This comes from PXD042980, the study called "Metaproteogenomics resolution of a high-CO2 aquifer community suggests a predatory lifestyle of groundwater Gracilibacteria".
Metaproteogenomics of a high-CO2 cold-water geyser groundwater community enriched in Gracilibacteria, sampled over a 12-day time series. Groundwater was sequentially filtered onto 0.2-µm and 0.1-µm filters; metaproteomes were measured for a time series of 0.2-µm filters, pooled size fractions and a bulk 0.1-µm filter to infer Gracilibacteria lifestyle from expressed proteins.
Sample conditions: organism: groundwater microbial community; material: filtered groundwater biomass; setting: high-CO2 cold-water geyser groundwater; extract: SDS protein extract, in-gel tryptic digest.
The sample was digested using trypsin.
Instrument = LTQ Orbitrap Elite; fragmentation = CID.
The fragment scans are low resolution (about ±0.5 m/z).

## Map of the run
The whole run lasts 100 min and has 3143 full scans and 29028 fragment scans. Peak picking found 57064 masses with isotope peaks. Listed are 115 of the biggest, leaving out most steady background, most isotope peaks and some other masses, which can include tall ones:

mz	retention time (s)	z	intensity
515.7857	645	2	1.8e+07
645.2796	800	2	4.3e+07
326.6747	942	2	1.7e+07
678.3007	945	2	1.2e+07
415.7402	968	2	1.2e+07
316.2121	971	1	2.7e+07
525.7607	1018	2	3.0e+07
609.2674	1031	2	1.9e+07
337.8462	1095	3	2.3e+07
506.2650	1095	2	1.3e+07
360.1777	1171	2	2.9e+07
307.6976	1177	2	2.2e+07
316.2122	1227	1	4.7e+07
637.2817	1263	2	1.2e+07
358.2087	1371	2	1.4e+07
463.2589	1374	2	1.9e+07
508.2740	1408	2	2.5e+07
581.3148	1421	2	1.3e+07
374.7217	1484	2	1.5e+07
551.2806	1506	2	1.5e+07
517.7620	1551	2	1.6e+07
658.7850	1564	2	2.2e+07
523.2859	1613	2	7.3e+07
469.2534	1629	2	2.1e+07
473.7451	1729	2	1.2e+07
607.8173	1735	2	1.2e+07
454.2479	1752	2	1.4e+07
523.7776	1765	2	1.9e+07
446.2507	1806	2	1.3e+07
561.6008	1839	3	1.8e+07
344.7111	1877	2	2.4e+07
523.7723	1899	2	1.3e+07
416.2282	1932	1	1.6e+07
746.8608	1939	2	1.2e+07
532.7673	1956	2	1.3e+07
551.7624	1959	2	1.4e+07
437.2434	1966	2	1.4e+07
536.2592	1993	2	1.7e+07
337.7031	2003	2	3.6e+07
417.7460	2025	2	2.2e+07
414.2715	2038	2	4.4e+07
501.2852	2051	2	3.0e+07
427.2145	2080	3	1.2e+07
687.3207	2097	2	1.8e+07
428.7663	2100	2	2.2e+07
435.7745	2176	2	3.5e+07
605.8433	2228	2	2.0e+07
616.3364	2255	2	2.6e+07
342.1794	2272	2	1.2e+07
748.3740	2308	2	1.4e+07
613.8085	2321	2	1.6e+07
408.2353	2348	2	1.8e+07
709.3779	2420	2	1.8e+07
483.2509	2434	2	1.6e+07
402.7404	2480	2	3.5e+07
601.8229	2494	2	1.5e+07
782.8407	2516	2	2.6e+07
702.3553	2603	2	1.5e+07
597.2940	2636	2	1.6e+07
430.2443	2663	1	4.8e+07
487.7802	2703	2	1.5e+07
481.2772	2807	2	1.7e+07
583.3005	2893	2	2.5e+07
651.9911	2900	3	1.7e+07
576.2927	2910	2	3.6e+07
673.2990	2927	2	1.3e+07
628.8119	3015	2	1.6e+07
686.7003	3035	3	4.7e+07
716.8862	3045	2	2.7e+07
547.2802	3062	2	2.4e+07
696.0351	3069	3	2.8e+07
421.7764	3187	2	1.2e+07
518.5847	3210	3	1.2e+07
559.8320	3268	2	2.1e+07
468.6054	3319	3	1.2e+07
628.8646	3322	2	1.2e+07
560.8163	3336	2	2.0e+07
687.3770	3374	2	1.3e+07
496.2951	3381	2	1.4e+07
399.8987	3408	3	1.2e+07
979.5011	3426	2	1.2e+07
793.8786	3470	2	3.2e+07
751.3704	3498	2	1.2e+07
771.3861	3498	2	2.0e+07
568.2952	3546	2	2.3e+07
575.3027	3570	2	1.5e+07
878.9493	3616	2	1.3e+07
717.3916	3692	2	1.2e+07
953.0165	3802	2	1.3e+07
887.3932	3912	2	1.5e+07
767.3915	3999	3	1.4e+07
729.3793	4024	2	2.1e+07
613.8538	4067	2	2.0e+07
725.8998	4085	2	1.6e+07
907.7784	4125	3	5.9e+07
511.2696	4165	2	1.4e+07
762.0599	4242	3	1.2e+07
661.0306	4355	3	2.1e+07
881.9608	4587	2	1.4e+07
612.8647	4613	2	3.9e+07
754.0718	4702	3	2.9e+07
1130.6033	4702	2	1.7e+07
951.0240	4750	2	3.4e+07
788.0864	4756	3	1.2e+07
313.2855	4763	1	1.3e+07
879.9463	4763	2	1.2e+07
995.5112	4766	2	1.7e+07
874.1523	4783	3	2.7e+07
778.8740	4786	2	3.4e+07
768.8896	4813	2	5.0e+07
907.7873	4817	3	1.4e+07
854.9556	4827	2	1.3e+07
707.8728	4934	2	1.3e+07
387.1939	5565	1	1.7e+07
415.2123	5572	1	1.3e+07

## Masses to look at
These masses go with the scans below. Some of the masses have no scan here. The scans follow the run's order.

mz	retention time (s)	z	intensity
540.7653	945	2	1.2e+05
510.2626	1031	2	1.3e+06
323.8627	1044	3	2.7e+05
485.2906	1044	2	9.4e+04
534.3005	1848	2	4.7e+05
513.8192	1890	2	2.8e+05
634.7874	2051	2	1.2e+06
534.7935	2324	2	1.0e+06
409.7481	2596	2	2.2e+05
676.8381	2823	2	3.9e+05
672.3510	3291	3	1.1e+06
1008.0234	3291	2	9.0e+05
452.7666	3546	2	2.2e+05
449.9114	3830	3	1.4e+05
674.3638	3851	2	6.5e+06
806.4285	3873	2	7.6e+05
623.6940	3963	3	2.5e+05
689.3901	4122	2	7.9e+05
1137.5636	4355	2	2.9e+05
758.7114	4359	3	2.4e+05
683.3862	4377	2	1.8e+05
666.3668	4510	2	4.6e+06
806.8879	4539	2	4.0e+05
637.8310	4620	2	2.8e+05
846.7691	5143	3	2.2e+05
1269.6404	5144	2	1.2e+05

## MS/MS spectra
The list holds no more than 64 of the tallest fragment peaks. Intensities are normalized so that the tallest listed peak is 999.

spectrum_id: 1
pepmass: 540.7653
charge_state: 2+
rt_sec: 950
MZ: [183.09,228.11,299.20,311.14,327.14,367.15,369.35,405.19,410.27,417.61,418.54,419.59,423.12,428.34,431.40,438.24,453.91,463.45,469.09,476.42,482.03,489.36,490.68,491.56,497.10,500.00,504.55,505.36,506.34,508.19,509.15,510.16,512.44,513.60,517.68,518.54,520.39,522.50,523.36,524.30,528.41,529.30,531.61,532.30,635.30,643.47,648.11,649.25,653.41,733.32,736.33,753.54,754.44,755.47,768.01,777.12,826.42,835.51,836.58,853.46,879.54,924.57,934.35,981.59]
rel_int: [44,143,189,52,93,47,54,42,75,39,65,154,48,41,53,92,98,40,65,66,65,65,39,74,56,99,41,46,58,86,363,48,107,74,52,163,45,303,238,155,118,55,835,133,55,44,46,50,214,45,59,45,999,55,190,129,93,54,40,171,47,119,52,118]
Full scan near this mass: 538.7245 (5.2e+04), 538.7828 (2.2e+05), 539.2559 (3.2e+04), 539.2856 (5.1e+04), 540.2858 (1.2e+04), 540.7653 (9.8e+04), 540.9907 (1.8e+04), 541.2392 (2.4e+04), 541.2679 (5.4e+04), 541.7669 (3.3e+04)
Peptide call: VGAVTETEM(+15.99)K 0.99
Fragment assignments: 228.11 b3; 299.20 a4; 327.14 b4; 405.19 y3-H2O; 410.27 b5-H2O; 423.12 y3; 428.34 b5; 453.91 y8-H2O++; 506.34 y4-H2O; 531.61 precursor-H2O++; 635.30 y5-H2O; 653.41 y5; 736.33 y6-H2O; 754.44 y6; 755.47 y6 isotope; 835.51 y7-H2O; 853.46 y7; 924.57 y8; 934.35 b9; 981.59 y9

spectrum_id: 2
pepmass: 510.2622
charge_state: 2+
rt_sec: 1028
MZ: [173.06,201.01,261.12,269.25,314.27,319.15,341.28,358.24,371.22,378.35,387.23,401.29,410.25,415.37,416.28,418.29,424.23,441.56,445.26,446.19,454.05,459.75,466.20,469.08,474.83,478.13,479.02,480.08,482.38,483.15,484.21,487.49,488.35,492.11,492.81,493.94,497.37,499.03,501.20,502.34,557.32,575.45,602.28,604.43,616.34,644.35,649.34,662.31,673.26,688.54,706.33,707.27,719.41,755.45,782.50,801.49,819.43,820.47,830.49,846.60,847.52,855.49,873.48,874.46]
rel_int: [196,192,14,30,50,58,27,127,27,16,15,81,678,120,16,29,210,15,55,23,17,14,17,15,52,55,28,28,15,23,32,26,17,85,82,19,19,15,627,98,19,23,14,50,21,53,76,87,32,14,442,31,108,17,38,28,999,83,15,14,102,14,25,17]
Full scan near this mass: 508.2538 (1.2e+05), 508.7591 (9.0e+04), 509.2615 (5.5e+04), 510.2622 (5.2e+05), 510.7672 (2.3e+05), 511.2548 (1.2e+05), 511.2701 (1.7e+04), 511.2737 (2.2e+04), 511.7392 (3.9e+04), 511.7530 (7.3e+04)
Peptide call: TVIGM(+15.99)GSPNK 0.99
Fragment assignments: 173.06 a2; 201.01 b2; 314.27 b3; 341.28 y3-NH3; 358.24 y3; 371.22 b4; 401.29 y8-H2O++; 410.25 y8++; 445.26 y4; 446.19 y4 isotope; 484.21 y5-H2O; 501.20 precursor-H2O++; 575.45 b6; 644.35 b7-H2O; 649.34 y6; 662.31 b7; 706.33 y7; 707.27 y7 isotope; 801.49 y8-H2O; 819.43 y8; 820.47 y8 isotope; 873.48 b9; 874.46 b9 isotope

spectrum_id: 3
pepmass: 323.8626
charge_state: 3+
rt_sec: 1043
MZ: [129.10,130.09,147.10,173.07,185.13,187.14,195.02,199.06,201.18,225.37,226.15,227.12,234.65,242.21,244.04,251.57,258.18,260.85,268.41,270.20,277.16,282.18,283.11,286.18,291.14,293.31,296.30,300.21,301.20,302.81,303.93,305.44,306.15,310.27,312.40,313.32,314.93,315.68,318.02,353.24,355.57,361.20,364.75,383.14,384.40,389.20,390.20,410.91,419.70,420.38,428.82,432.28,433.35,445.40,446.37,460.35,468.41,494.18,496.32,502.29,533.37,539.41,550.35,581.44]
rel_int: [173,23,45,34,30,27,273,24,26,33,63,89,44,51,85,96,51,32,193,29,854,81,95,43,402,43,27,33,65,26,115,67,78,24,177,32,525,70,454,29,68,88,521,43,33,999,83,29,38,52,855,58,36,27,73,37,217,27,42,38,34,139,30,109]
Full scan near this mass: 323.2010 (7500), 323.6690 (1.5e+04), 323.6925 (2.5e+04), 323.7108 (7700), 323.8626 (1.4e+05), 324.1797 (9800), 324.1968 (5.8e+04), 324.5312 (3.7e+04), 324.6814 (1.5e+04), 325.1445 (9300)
Peptide call: IKPEIAGNK 0.99
Fragment assignments: 129.10 y1-H2O; 147.10 y1; 195.02 y4++; 242.21 b2; 251.57 y5++; 282.18 b5-H2O++; 291.14 b5++; 364.75 y7++; 389.20 y4; 390.20 y4 isotope; 428.82 y8++; 468.41 b4; 502.29 y5; 581.44 b5

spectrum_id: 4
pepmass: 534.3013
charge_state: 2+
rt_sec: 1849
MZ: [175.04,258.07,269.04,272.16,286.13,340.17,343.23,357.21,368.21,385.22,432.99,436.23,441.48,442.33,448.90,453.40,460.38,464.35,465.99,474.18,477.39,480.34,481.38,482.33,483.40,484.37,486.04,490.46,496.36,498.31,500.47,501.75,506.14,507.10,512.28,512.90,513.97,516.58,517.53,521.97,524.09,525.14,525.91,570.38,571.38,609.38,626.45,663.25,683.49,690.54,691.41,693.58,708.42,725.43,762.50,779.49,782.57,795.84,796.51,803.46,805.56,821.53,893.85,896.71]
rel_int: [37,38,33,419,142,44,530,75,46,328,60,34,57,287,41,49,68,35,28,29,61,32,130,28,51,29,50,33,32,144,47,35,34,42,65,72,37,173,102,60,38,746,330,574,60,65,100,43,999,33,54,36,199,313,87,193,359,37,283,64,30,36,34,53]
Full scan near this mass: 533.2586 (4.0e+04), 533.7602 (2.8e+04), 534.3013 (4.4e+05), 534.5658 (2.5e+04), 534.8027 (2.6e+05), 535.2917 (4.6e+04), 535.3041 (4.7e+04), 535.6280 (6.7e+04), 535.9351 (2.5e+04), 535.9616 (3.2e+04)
Peptide call: NGNVIQVAPR 0.99
Fragment assignments: 258.07 a3; 269.04 b3-NH3; 272.16 y2; 286.13 b3; 343.23 y3; 357.21 a4; 368.21 b4-NH3; 385.22 b4; 442.33 y4; 480.34 b5-H2O; 481.38 b5-NH3; 482.33 b5-NH3 isotope; 498.31 b5; 525.14 precursor-H2O++; 570.38 y5; 571.38 y5 isotope; 609.38 b6-NH3; 626.45 b6; 683.49 y6; 708.42 b7-NH3; 725.43 b7; 779.49 b8-NH3; 782.57 y7; 796.51 b8

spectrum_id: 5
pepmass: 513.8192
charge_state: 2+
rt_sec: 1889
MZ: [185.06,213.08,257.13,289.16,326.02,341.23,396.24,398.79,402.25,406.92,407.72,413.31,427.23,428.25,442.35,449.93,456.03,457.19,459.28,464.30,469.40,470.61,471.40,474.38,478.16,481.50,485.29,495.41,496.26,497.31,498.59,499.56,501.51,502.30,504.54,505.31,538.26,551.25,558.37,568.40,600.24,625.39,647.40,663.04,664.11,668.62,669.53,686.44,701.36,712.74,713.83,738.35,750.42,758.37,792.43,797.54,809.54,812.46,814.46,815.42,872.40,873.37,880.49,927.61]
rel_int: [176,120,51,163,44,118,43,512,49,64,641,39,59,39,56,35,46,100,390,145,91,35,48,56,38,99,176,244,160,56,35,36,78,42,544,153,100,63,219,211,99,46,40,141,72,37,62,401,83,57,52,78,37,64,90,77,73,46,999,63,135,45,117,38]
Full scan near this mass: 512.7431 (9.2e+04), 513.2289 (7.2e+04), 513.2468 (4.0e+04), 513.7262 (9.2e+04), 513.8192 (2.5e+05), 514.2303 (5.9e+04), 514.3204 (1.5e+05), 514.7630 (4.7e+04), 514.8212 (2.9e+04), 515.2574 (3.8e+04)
Peptide call: VIQQVGLAAK 0.99
Fragment assignments: 185.06 a2; 213.08 b2; 289.16 y3; 341.23 b3; 402.25 y4; 407.72 y8++; 442.35 y5-NH3; 459.28 y5; 464.30 y9++; 469.40 b4; 504.54 precursor-H2O++; 551.25 b5-NH3; 558.37 y6; 568.40 b5; 625.39 b6; 686.44 y7; 792.43 b8-NH3; 797.54 y8-NH3; 809.54 b8; 814.46 y8; 815.42 y8 isotope; 880.49 b9; 927.61 y9

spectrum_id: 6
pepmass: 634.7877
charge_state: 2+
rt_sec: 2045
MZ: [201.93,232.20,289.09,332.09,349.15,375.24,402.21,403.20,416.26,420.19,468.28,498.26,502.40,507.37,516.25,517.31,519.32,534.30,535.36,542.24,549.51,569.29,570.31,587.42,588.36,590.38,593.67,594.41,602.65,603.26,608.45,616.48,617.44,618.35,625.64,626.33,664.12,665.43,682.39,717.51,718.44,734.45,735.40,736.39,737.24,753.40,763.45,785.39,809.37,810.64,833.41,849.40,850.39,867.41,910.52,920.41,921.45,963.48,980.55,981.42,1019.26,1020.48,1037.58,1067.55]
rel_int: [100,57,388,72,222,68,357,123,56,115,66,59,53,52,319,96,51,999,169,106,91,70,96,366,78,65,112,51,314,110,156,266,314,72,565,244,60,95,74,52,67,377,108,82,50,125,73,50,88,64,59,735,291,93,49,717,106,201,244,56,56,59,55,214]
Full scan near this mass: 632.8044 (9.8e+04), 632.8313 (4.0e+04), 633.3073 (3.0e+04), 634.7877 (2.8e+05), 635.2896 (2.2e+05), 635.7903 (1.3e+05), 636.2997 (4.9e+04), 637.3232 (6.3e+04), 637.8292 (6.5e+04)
Peptide call: SNFADM(+15.99)ANVAGR 0.99
Fragment assignments: 232.20 y2; 332.09 b3-NH3; 349.15 b3; 402.21 y4; 420.19 b4; 498.26 y5-H2O; 507.37 a5; 516.25 y5; 534.30 y10++; 569.29 y6-H2O; 570.31 y6-NH3; 587.42 y6; 588.36 y6 isotope; 625.64 precursor-H2O++; 682.39 b6; 734.45 y7; 735.40 y7 isotope; 753.40 b7; 849.40 y8; 850.39 y8 isotope; 867.41 b8; 920.41 y9; 921.45 y9 isotope; 1020.48 b10-NH3; 1037.58 b10; 1067.55 y10

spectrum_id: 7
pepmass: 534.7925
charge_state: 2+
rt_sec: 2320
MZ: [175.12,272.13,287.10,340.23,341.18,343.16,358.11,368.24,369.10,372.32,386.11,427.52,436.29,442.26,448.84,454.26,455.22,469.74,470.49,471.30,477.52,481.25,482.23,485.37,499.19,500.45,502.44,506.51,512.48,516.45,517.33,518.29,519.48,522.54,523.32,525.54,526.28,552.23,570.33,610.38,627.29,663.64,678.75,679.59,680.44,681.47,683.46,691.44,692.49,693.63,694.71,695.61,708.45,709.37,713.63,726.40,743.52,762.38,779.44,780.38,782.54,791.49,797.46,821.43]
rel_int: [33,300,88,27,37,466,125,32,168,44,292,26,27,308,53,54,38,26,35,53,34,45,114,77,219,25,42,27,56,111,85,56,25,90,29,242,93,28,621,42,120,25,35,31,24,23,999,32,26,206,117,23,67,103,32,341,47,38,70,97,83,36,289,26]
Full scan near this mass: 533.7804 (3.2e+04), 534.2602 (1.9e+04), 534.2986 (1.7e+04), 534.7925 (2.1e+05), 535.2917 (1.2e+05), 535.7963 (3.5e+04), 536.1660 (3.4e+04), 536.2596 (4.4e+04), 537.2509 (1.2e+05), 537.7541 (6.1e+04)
Relative to scan 4, the neutral mass is about 0.98 Da heavier. The peaks in common include that scan's y2, y3, y4, y5, y6 and y7.
Peptide call: N(+0.98)GNVIQVAPR 0.95
Fragment assignments: 175.12 y1; 272.13 y2; 287.10 b3; 343.16 y3; 358.11 a4; 368.24 b4-H2O; 369.10 b4-NH3; 386.11 b4; 442.26 y4; 481.25 b5-H2O; 482.23 b5-NH3; 499.19 b5; 570.33 y5; 627.29 b6; 683.46 y6; 708.45 b7-H2O; 709.37 b7-NH3; 726.40 b7; 779.44 b8-H2O; 780.38 b8-NH3; 782.54 y7; 797.46 b8

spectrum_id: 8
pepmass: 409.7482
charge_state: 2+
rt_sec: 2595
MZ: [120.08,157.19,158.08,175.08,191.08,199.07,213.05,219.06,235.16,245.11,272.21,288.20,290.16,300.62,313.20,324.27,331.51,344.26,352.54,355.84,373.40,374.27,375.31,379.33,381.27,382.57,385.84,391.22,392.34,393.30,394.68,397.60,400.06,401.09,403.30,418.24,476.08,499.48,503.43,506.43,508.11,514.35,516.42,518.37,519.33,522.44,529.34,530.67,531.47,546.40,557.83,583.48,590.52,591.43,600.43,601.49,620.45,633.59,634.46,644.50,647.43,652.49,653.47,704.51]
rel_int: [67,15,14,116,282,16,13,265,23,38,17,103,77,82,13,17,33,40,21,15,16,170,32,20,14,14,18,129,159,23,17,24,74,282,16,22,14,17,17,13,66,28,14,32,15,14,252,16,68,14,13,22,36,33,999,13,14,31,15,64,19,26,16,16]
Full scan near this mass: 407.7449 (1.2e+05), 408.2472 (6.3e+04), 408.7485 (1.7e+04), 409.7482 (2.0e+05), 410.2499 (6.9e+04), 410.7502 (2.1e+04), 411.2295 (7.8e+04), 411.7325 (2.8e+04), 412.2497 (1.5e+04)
Peptide call: AM(+15.99)AKLLR 0.90
Fragment assignments: 175.08 y1; 191.08 a2; 219.06 b2; 288.20 y2; 290.16 b3; 300.62 y5++; 374.27 y6++; 418.24 b4; 514.35 b5-NH3; 529.34 y4; 583.48 y5-NH3; 600.43 y5; 601.49 y5 isotope; 644.50 b6

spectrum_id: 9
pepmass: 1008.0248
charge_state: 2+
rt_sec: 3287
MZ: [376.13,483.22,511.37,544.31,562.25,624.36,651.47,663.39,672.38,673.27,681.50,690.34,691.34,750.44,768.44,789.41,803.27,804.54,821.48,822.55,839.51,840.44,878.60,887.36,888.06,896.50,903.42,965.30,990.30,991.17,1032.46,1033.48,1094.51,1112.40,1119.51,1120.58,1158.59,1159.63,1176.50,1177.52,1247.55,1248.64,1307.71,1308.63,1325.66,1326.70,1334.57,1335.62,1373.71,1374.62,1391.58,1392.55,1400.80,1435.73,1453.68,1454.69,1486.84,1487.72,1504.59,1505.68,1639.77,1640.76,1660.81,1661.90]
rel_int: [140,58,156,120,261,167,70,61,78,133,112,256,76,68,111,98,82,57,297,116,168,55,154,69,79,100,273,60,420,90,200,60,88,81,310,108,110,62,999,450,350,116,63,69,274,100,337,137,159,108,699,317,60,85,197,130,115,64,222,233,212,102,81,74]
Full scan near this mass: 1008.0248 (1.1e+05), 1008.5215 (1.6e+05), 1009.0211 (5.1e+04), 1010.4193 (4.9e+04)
Peptide call: GALIGVLGSAGSENVQGETQK 0.99
Fragment assignments: 376.13 y3; 483.22 a6; 511.37 b6; 544.31 y5-H2O; 562.25 y5; 624.36 b7; 663.39 b8-H2O; 672.38 y6-H2O; 673.27 y6-NH3; 681.50 b8; 690.34 y6; 691.34 y6 isotope; 750.44 b9-H2O; 768.44 b9; 789.41 y7; 821.48 b10-H2O; 822.55 b10-H2O isotope; 839.51 b10; 840.44 b10 isotope; 878.60 y18-H2O++ or b11-H2O; 887.36 y18++; 896.50 b11; 903.42 y8; 1032.46 y9; 1033.48 y9 isotope; 1094.51 b13-H2O; 1112.40 b13; 1119.51 y10; 1120.58 y10 isotope; 1158.59 y11-H2O; 1159.63 y11-H2O isotope; 1176.50 y11; 1177.52 y11 isotope; 1247.55 y12; 1248.64 y12 isotope; 1307.71 b15-H2O; 1308.63 b15-NH3; 1325.66 b15; 1326.70 b15 isotope; 1334.57 y13; 1335.62 y13 isotope; 1391.58 y14; 1392.55 y14 isotope; 1435.73 b16-H2O; 1453.68 b16; 1454.69 b16 isotope; 1504.59 y15; 1505.68 y15 isotope; 1639.77 b18; 1640.76 b18 isotope; 1660.81 y17; 1661.90 y17 isotope

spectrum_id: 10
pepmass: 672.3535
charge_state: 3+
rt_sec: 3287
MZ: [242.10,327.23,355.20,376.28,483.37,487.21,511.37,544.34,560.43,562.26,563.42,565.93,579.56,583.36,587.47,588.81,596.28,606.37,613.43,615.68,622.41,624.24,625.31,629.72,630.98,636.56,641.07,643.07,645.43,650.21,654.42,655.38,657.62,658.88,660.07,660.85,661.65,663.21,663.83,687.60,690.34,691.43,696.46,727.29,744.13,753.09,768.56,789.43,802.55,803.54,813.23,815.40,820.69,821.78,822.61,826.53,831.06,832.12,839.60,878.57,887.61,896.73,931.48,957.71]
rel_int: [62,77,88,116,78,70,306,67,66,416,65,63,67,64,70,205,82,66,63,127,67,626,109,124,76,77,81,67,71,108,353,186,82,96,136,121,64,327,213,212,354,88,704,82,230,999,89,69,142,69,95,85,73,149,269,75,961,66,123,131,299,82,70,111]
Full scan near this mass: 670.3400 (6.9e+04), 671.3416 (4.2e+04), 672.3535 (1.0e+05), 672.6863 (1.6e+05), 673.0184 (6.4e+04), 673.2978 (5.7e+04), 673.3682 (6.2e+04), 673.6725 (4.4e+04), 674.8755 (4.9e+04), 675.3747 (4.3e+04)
The same neutral mass as scan 9, in a different charge state and at about the same time. Shared peaks include that scan's b6, b9, b10, y3, y5, y6, y7 and y18++.
Peptide call: GALIGVLGSAGSENVQGETQK 0.99
Fragment assignments: 242.10 b3; 327.23 a4; 355.20 b4; 376.28 y3; 487.21 y4-H2O; 511.37 b6; 544.34 y5-H2O; 560.43 y10++; 562.26 y5; 563.42 y5 isotope; 588.81 y11++; 606.37 b7-H2O; 624.24 y12++; 654.42 b15-H2O++; 658.88 y13-H2O++; 663.21 b15++; 690.34 y6; 691.43 y6 isotope; 696.46 y14++; 727.29 b16++; 753.09 y15++; 768.56 b9; 789.43 y7; 802.55 y16++; 831.06 y17++; 839.60 b10; 878.57 b11-H2O or y18-H2O++; 887.61 y18++

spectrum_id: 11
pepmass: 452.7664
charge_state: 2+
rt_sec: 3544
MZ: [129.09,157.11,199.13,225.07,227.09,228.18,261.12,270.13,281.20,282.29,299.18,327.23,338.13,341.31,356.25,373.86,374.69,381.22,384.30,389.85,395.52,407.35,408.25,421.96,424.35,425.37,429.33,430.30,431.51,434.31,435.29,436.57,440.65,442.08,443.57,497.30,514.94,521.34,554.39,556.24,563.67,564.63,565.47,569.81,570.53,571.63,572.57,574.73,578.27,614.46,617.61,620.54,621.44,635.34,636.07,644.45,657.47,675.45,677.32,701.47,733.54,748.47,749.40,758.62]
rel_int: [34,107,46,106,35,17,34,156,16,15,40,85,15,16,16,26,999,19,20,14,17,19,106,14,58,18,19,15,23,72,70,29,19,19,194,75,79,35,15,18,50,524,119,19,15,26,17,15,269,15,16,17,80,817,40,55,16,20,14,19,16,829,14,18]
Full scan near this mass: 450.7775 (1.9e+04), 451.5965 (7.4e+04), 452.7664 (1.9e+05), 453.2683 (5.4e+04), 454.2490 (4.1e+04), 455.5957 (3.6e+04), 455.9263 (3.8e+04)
Peptide call: GVLGGIFGGK 0.99
Fragment assignments: 157.11 b2; 261.12 y3; 270.13 b3; 299.18 a4; 327.23 b4; 374.69 y8++; 408.25 y4; 424.35 y9++; 443.57 precursor-H2O++; 497.30 b6; 521.34 y5; 578.27 y6; 635.34 y7; 644.45 b7; 748.47 y8; 749.40 y8 isotope

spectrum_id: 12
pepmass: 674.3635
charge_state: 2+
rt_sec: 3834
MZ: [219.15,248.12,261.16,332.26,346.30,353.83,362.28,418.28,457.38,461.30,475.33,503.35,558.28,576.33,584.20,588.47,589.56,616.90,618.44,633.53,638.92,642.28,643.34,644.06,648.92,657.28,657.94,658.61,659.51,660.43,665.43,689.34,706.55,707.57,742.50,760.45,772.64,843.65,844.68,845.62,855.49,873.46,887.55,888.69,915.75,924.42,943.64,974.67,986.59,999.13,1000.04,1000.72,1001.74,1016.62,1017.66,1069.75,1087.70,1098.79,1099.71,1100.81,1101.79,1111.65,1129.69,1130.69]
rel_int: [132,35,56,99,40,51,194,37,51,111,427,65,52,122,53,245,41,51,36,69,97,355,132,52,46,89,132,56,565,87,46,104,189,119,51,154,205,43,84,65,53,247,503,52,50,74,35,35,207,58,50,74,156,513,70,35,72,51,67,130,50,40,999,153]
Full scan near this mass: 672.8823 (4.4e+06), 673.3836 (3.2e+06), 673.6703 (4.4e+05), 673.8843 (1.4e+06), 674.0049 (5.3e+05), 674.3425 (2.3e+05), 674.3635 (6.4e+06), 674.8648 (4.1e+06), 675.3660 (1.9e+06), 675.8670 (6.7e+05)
Peptide call: AM(+15.99)LEDLAILTGGK 0.50; or AM(+15.99)LEDIAILTGGK 0.50
Fragment assignments for the leading candidate: 219.15 b2; 261.16 y3; 332.26 b3; 362.28 y4; 457.38 y5-H2O; 461.30 b4; 475.33 y5; 558.28 b5-H2O; 576.33 b5; 588.47 y6; 589.56 y6 isotope; 638.92 y12++; 659.51 y7; 660.43 y7 isotope; 665.43 precursor-H2O++; 689.34 b6; 742.50 b7-H2O; 760.45 b7; 772.64 y8; 855.49 b8-H2O; 873.46 b8; 887.55 y9; 888.69 y9 isotope; 986.59 b9; 1016.62 y10; 1017.66 y10 isotope; 1069.75 b10-H2O; 1087.70 b10; 1111.65 y11-H2O; 1129.69 y11; 1130.69 y11 isotope

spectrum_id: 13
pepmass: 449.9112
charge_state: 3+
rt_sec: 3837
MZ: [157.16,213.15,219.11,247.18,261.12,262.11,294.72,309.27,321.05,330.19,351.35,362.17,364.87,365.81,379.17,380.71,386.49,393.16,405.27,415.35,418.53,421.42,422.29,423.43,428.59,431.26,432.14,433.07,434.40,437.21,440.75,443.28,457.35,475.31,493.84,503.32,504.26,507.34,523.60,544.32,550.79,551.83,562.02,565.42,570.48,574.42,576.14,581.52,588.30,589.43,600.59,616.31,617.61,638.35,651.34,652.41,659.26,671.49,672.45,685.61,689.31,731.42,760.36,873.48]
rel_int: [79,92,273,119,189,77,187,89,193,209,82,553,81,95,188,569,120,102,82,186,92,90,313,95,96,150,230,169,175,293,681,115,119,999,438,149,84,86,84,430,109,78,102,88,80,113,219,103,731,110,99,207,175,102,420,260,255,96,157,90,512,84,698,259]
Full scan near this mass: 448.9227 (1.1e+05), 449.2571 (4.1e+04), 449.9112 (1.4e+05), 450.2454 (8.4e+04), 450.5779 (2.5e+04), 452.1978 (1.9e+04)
Peptide call: AM(+15.99)LEDLAILTGGK 0.50; or AM(+15.99)LEDIAILTGGK 0.50
Fragment assignments for the leading candidate: 219.11 b2; 261.12 y3; 294.72 y6++; 330.19 y7++; 362.17 y4; 380.71 b7++; 437.21 b8++; 475.31 y5; 493.84 b9++; 544.32 b10++; 565.42 y11++; 576.14 b5; 588.30 y6; 589.43 y6 isotope; 689.31 b6; 760.36 b7; 873.48 b8

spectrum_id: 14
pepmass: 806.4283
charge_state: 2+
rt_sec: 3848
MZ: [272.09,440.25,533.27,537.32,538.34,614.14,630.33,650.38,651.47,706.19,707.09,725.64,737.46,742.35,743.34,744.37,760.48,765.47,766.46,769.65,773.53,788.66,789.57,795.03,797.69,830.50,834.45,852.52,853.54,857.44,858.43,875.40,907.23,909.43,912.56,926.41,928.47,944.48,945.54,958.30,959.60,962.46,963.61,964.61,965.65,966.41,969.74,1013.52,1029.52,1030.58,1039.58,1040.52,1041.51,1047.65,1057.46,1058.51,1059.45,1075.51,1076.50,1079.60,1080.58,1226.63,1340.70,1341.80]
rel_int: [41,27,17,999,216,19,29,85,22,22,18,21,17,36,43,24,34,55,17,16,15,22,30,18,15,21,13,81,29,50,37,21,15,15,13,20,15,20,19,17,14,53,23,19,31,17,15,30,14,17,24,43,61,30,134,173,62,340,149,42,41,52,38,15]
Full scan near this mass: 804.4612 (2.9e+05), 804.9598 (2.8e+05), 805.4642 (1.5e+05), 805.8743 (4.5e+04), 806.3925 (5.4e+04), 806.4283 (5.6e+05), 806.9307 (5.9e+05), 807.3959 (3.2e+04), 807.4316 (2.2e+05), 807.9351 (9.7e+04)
Peptide call: SLGQFNLSDIPPAPR 0.99
Fragment assignments: 272.09 y2; 440.25 y4; 537.32 y5; 538.34 y5 isotope; 630.33 b6-NH3; 650.38 y6; 651.47 y6 isotope; 742.35 b7-H2O; 743.34 b7-NH3; 744.37 b7-NH3 isotope; 760.48 b7; 765.47 y7; 766.46 y7 isotope; 830.50 b8-NH3; 852.52 y8; 853.54 y8 isotope; 944.48 b9-H2O; 962.46 b9; 963.61 b9 isotope; 965.65 y9; 1047.65 a10; 1057.46 b10-H2O; 1058.51 b10-NH3; 1059.45 b10-NH3 isotope; 1075.51 b10; 1076.50 b10 isotope; 1079.60 y10; 1226.63 y11; 1340.70 b13; 1341.80 b13 isotope

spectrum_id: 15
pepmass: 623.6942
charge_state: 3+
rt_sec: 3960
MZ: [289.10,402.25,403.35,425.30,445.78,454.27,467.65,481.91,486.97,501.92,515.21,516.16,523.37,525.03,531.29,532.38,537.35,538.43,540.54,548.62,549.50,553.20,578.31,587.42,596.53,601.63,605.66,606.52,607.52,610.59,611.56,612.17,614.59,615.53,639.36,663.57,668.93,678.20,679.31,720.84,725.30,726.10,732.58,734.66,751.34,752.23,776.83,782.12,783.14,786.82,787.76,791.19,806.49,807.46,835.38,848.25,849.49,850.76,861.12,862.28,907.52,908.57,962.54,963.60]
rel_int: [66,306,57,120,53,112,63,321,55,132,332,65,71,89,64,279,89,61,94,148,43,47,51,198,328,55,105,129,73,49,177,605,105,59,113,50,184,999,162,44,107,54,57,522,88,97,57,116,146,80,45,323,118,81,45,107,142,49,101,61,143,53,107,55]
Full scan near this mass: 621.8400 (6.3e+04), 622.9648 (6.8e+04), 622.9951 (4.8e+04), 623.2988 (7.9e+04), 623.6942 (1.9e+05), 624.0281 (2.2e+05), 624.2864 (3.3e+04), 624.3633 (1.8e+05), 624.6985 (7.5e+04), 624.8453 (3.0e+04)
Peptide call: GATGRPVPLLTQYLINR 0.99
Fragment assignments: 289.10 y2; 402.25 y3; 403.35 y3 isotope; 425.30 b9++ or b5-H2O; 454.27 y7++; 481.91 b10++; 501.92 y8-H2O++; 515.21 y4; 516.16 y4 isotope; 532.38 b11++; 587.42 b12-H2O++; 596.53 b12++; 639.36 b7; 668.93 b13-H2O++; 678.20 b13++ or y5; 734.66 b14++; 782.12 b15-H2O++; 791.19 b15++; 806.49 y6; 848.25 b16++; 849.49 b9; 907.52 y7; 908.57 y7 isotope; 962.54 b10; 963.60 b10 isotope

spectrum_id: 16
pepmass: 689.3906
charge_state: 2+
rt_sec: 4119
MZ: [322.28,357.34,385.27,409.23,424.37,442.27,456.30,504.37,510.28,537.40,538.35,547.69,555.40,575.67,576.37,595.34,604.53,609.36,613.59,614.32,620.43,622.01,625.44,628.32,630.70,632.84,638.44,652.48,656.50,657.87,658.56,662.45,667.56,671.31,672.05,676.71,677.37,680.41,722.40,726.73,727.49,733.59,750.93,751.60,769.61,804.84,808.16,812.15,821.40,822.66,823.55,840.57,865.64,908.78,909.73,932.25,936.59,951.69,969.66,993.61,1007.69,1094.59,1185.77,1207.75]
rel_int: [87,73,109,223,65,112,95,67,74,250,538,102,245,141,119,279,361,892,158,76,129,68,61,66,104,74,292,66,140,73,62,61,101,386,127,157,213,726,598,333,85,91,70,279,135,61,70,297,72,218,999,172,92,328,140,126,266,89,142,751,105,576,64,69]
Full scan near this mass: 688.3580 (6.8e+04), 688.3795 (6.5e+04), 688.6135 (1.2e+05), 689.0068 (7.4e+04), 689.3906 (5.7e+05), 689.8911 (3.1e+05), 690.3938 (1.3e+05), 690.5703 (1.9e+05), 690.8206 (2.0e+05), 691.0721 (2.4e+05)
Peptide call: VALTGLTIAESFR 0.99
Fragment assignments: 322.28 y2; 357.34 a4; 385.27 b4; 409.23 y3; 424.37 b5-H2O; 442.27 b5; 537.40 b6-H2O; 538.35 y4; 555.40 b6; 604.53 y11++; 609.36 y5; 638.44 b7-H2O; 656.50 b7; 680.41 precursor-H2O++; 722.40 y6; 751.60 b8-H2O; 769.61 b8; 822.66 b9-H2O; 823.55 y7; 840.57 b9; 936.59 y8; 951.69 b10-H2O; 969.66 b10; 993.61 y9; 1094.59 y10; 1185.77 b12-H2O; 1207.75 y11

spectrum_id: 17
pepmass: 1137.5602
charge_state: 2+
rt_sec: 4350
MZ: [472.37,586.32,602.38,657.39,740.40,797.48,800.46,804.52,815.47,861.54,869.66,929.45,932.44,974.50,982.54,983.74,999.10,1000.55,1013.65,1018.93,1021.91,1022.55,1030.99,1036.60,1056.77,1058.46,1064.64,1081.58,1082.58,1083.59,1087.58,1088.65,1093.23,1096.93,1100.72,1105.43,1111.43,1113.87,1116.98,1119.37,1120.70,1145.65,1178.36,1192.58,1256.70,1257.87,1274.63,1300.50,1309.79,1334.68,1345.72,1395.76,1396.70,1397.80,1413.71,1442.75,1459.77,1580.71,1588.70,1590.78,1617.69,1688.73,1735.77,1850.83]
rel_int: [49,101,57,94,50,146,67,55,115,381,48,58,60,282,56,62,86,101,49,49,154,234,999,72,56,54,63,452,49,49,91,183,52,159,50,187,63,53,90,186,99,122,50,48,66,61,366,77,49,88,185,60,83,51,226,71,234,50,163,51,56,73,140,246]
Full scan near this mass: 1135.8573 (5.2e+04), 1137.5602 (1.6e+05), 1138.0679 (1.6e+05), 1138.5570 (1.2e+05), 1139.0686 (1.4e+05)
Peptide call: VNPIDFENAEGNLGLANAM(+15.99)LR 0.99
Fragment assignments: 602.38 y5-H2O; 797.48 b7-H2O; 804.52 y7; 815.47 b7; 861.54 y8; 929.45 b8; 974.50 y9; 1000.55 b9; 1030.99 y19++; 1088.65 y10; 1111.43 b10-H2O; 1145.65 y11; 1256.70 y12-H2O; 1257.87 y12-H2O isotope; 1274.63 y12; 1300.50 b12; 1345.72 y13; 1395.76 b13-H2O; 1396.70 b13-NH3; 1397.80 b13-NH3 isotope; 1413.71 b13; 1459.77 y14; 1588.70 y15; 1735.77 y16; 1850.83 y17

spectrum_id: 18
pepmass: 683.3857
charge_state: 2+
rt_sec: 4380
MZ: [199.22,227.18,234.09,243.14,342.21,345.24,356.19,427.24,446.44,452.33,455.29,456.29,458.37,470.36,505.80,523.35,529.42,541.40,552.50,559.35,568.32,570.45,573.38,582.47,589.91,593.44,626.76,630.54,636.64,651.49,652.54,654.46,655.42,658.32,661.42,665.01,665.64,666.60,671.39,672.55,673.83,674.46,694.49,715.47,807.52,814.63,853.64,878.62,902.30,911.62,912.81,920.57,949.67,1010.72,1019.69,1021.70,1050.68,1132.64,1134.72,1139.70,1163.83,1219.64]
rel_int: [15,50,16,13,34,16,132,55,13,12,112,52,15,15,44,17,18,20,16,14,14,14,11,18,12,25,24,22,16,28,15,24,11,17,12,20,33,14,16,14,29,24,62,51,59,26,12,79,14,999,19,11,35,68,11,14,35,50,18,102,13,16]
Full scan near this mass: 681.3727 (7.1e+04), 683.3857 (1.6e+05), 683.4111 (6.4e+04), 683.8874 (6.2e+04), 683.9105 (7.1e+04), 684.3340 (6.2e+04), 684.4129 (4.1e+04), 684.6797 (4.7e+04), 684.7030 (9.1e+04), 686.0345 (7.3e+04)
Peptide call: TTLTAAITM(+15.99)VLSK 0.99
Fragment assignments: 593.44 y5; 654.46 b7-H2O; 655.42 b7-H2O isotope; 674.46 precursor-H2O++; 694.49 y6; 807.52 y7; 878.62 y8; 949.67 y9; 1050.68 y10; 1132.64 b11

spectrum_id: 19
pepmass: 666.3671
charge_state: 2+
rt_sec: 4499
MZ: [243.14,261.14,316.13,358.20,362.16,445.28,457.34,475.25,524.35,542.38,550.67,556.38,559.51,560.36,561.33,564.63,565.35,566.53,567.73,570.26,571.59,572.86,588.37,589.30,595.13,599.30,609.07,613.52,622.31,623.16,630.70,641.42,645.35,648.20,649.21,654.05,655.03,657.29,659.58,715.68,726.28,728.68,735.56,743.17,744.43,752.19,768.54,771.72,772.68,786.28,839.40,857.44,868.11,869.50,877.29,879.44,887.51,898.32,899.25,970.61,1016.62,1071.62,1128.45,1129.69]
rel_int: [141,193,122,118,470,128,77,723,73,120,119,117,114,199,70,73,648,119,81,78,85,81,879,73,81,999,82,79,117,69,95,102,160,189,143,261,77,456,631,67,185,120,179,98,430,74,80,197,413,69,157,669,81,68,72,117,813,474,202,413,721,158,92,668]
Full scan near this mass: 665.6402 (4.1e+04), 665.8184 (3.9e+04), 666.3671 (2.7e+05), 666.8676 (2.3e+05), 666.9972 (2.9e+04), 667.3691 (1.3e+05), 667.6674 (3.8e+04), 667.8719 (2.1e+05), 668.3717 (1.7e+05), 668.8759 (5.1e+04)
Peptide call: AMLEDLAILTGGK 0.50; or AMLEDIAILTGGK 0.50
Fragment assignments for the leading candidate: 243.14 y3-H2O; 261.14 y3; 316.13 b3; 362.16 y4; 445.28 b4; 457.34 y5-H2O; 475.25 y5; 542.38 b5-H2O; 560.36 b5; 561.33 b5 isotope; 565.35 y11++; 570.26 y6-H2O; 588.37 y6; 589.30 y6 isotope; 641.42 y7-H2O; 657.29 precursor-H2O++; 659.58 y7; 726.28 b7-H2O; 744.43 b7; 772.68 y8; 839.40 b8-H2O; 857.44 b8; 869.50 y9-H2O; 887.51 y9; 970.61 b9; 1016.62 y10; 1071.62 b10; 1128.45 b11; 1129.69 y11

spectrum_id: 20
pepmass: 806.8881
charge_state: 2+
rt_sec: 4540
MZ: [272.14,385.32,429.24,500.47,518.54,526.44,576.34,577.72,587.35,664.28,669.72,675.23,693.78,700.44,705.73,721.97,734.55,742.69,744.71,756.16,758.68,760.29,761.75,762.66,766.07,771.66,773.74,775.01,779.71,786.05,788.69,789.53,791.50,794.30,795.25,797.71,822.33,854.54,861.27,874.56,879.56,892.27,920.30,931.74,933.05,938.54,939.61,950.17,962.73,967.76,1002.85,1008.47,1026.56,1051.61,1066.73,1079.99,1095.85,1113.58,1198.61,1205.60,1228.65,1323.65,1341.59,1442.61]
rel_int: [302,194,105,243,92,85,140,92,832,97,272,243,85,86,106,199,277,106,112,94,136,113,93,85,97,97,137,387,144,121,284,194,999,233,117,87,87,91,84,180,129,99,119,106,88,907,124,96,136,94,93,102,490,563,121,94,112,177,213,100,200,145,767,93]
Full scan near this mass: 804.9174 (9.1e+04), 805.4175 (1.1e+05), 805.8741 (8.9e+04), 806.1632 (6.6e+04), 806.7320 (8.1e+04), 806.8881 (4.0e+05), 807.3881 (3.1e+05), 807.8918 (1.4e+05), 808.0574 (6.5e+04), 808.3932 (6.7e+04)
Peptide call: AVDEFLMGYSDLPR 0.99
Fragment assignments: 272.14 y2; 385.32 y3; 500.47 y4; 526.44 y9++; 587.35 y5; 721.97 y12++; 771.66 y13++; 938.54 y8; 939.61 y8 isotope; 1008.47 b9-H2O; 1026.56 b9; 1051.61 y9; 1113.58 b10; 1198.61 y10; 1228.65 b11; 1323.65 b12-H2O; 1341.59 b12; 1442.61 y12

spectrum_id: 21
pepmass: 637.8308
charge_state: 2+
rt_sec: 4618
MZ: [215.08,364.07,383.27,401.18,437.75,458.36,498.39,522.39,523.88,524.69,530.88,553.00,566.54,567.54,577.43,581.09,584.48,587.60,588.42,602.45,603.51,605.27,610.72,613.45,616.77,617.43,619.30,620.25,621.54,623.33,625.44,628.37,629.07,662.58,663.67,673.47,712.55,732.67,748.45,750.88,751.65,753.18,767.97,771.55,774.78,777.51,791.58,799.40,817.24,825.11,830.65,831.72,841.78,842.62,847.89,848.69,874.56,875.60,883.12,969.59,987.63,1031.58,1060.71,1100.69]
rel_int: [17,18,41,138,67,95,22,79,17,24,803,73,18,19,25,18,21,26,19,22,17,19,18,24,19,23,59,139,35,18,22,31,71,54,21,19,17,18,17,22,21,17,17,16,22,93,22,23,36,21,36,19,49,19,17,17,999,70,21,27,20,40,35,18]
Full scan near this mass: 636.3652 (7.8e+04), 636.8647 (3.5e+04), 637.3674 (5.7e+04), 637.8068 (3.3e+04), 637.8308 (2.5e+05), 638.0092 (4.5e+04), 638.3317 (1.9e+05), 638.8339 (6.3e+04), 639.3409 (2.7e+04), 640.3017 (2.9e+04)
Peptide call: VDWPDGFGLLR 0.50; or VDWPDGFGLIR 0.50
Fragment assignments for the leading candidate: 401.18 b3; 458.36 y4; 498.39 b4; 530.88 y9++; 613.45 b5; 629.07 precursor-H2O++; 662.58 y6; 663.67 y6 isotope; 777.51 y7; 799.40 b7-H2O; 817.24 b7; 874.56 y8; 875.60 y8 isotope; 969.59 b9-H2O; 987.63 b9; 1060.71 y9

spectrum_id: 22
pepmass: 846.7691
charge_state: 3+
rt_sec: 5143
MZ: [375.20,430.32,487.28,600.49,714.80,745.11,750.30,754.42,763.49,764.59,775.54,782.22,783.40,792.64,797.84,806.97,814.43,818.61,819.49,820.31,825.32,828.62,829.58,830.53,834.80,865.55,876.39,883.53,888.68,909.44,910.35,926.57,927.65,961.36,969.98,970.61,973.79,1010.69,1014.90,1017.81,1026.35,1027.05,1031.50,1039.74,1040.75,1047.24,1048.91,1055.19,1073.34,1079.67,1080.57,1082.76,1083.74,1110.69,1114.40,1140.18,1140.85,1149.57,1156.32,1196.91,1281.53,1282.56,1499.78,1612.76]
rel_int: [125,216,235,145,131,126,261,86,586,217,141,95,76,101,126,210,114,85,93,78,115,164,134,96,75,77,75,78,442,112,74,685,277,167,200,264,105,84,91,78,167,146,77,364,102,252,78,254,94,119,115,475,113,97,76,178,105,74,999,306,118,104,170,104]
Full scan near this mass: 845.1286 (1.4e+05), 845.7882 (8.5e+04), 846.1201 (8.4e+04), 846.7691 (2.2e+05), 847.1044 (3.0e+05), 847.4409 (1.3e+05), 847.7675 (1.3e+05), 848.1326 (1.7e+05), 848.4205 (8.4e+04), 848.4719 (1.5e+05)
Peptide call: NLFAGDGYAGLSDFALYYIGGIIK 0.99
Fragment assignments: 375.20 b3; 430.32 y4; 487.28 y5; 600.49 y6; 714.80 b14++; 750.30 b15++; 763.49 y7; 764.59 y7 isotope; 888.68 b17++; 909.44 b9; 910.35 b9 isotope; 926.57 y8; 927.65 y8 isotope; 961.36 y18++ or b18-H2O++; 969.98 b18++; 1039.74 y9; 1040.75 y9 isotope; 1047.24 y20++; 1055.19 b20++; 1079.67 b11; 1082.76 y21++; 1110.69 y10; 1140.18 b22++; 1149.57 b12-NH3; 1156.32 y22++; 1196.91 b23++; 1281.53 b13; 1282.56 b13 isotope; 1499.78 b15; 1612.76 b16

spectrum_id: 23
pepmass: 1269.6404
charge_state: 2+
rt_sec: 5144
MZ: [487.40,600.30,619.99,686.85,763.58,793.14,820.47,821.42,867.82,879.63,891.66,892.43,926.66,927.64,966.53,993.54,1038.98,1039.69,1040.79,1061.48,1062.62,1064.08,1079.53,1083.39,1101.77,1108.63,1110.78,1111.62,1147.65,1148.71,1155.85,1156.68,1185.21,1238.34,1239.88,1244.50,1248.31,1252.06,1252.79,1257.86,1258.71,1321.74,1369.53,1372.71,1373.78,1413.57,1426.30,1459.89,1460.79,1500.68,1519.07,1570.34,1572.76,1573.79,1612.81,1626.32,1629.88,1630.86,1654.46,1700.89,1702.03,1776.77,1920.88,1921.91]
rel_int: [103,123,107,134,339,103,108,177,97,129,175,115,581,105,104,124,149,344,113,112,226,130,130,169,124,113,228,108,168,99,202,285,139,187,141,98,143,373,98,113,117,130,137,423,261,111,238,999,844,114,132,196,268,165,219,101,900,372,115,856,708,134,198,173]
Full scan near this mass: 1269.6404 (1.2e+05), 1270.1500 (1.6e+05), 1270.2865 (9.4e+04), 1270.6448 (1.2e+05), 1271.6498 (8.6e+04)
The same neutral mass as scan 22, in a different charge state and at about the same time. The peaks in common include scan 22's b11, b16, y5, y7, y8, y9 and y10.
Peptide call: NLFAGDGYAGLSDFALYYIGGIIK 0.90
Fragment assignments: 487.40 y5; 600.30 y6 or b6-H2O; 686.85 y12++; 763.58 y7; 820.47 b8-H2O; 821.42 b8-NH3; 926.66 y8; 927.64 y8 isotope; 966.53 b10; 1039.69 y9; 1040.79 y9 isotope; 1061.48 b11-H2O; 1062.62 b11-NH3; 1079.53 b11; 1110.78 y10; 1111.62 y10 isotope; 1239.88 y11-H2O; 1257.86 y11; 1372.71 y12; 1373.78 y12 isotope; 1459.89 y13; 1460.79 y13 isotope; 1572.76 y14; 1573.79 y14 isotope; 1612.81 b16; 1629.88 y15; 1630.86 y15 isotope; 1700.89 y16; 1702.03 y16 isotope; 1920.88 b18-H2O or y18

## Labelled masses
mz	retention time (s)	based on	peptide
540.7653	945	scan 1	VGAVTETEM(+15.99)K
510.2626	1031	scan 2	TVIGM(+15.99)GSPNK
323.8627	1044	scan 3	IKPEIAGNK
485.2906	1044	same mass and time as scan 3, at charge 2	IKPEIAGNK
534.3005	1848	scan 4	NGNVIQVAPR
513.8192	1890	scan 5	VIQQVGLAAK
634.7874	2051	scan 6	SNFADM(+15.99)ANVAGR
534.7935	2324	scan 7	N(+0.98)GNVIQVAPR
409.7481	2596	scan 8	AM(+15.99)AKLLR
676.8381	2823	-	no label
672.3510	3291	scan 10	GALIGVLGSAGSENVQGETQK
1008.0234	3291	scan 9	GALIGVLGSAGSENVQGETQK
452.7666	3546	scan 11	GVLGGIFGGK
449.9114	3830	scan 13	AM(+15.99)LEDLAILTGGK (I or L uncertain)
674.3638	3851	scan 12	AM(+15.99)LEDLAILTGGK (I or L uncertain)
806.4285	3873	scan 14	SLGQFNLSDIPPAPR
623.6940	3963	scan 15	GATGRPVPLLTQYLINR
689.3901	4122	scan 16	VALTGLTIAESFR
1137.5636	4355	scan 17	VNPIDFENAEGNLGLANAM(+15.99)LR
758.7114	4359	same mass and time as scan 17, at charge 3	VNPIDFENAEGNLGLANAM(+15.99)LR
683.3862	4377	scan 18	TTLTAAITM(+15.99)VLSK
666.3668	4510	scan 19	AMLEDLAILTGGK (I or L uncertain)
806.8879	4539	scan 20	AVDEFLMGYSDLPR
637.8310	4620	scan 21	VDWPDGFGLLR (I or L uncertain)
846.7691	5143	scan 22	NLFAGDGYAGLSDFALYYIGGIIK
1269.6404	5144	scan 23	NLFAGDGYAGLSDFALYYIGGIIK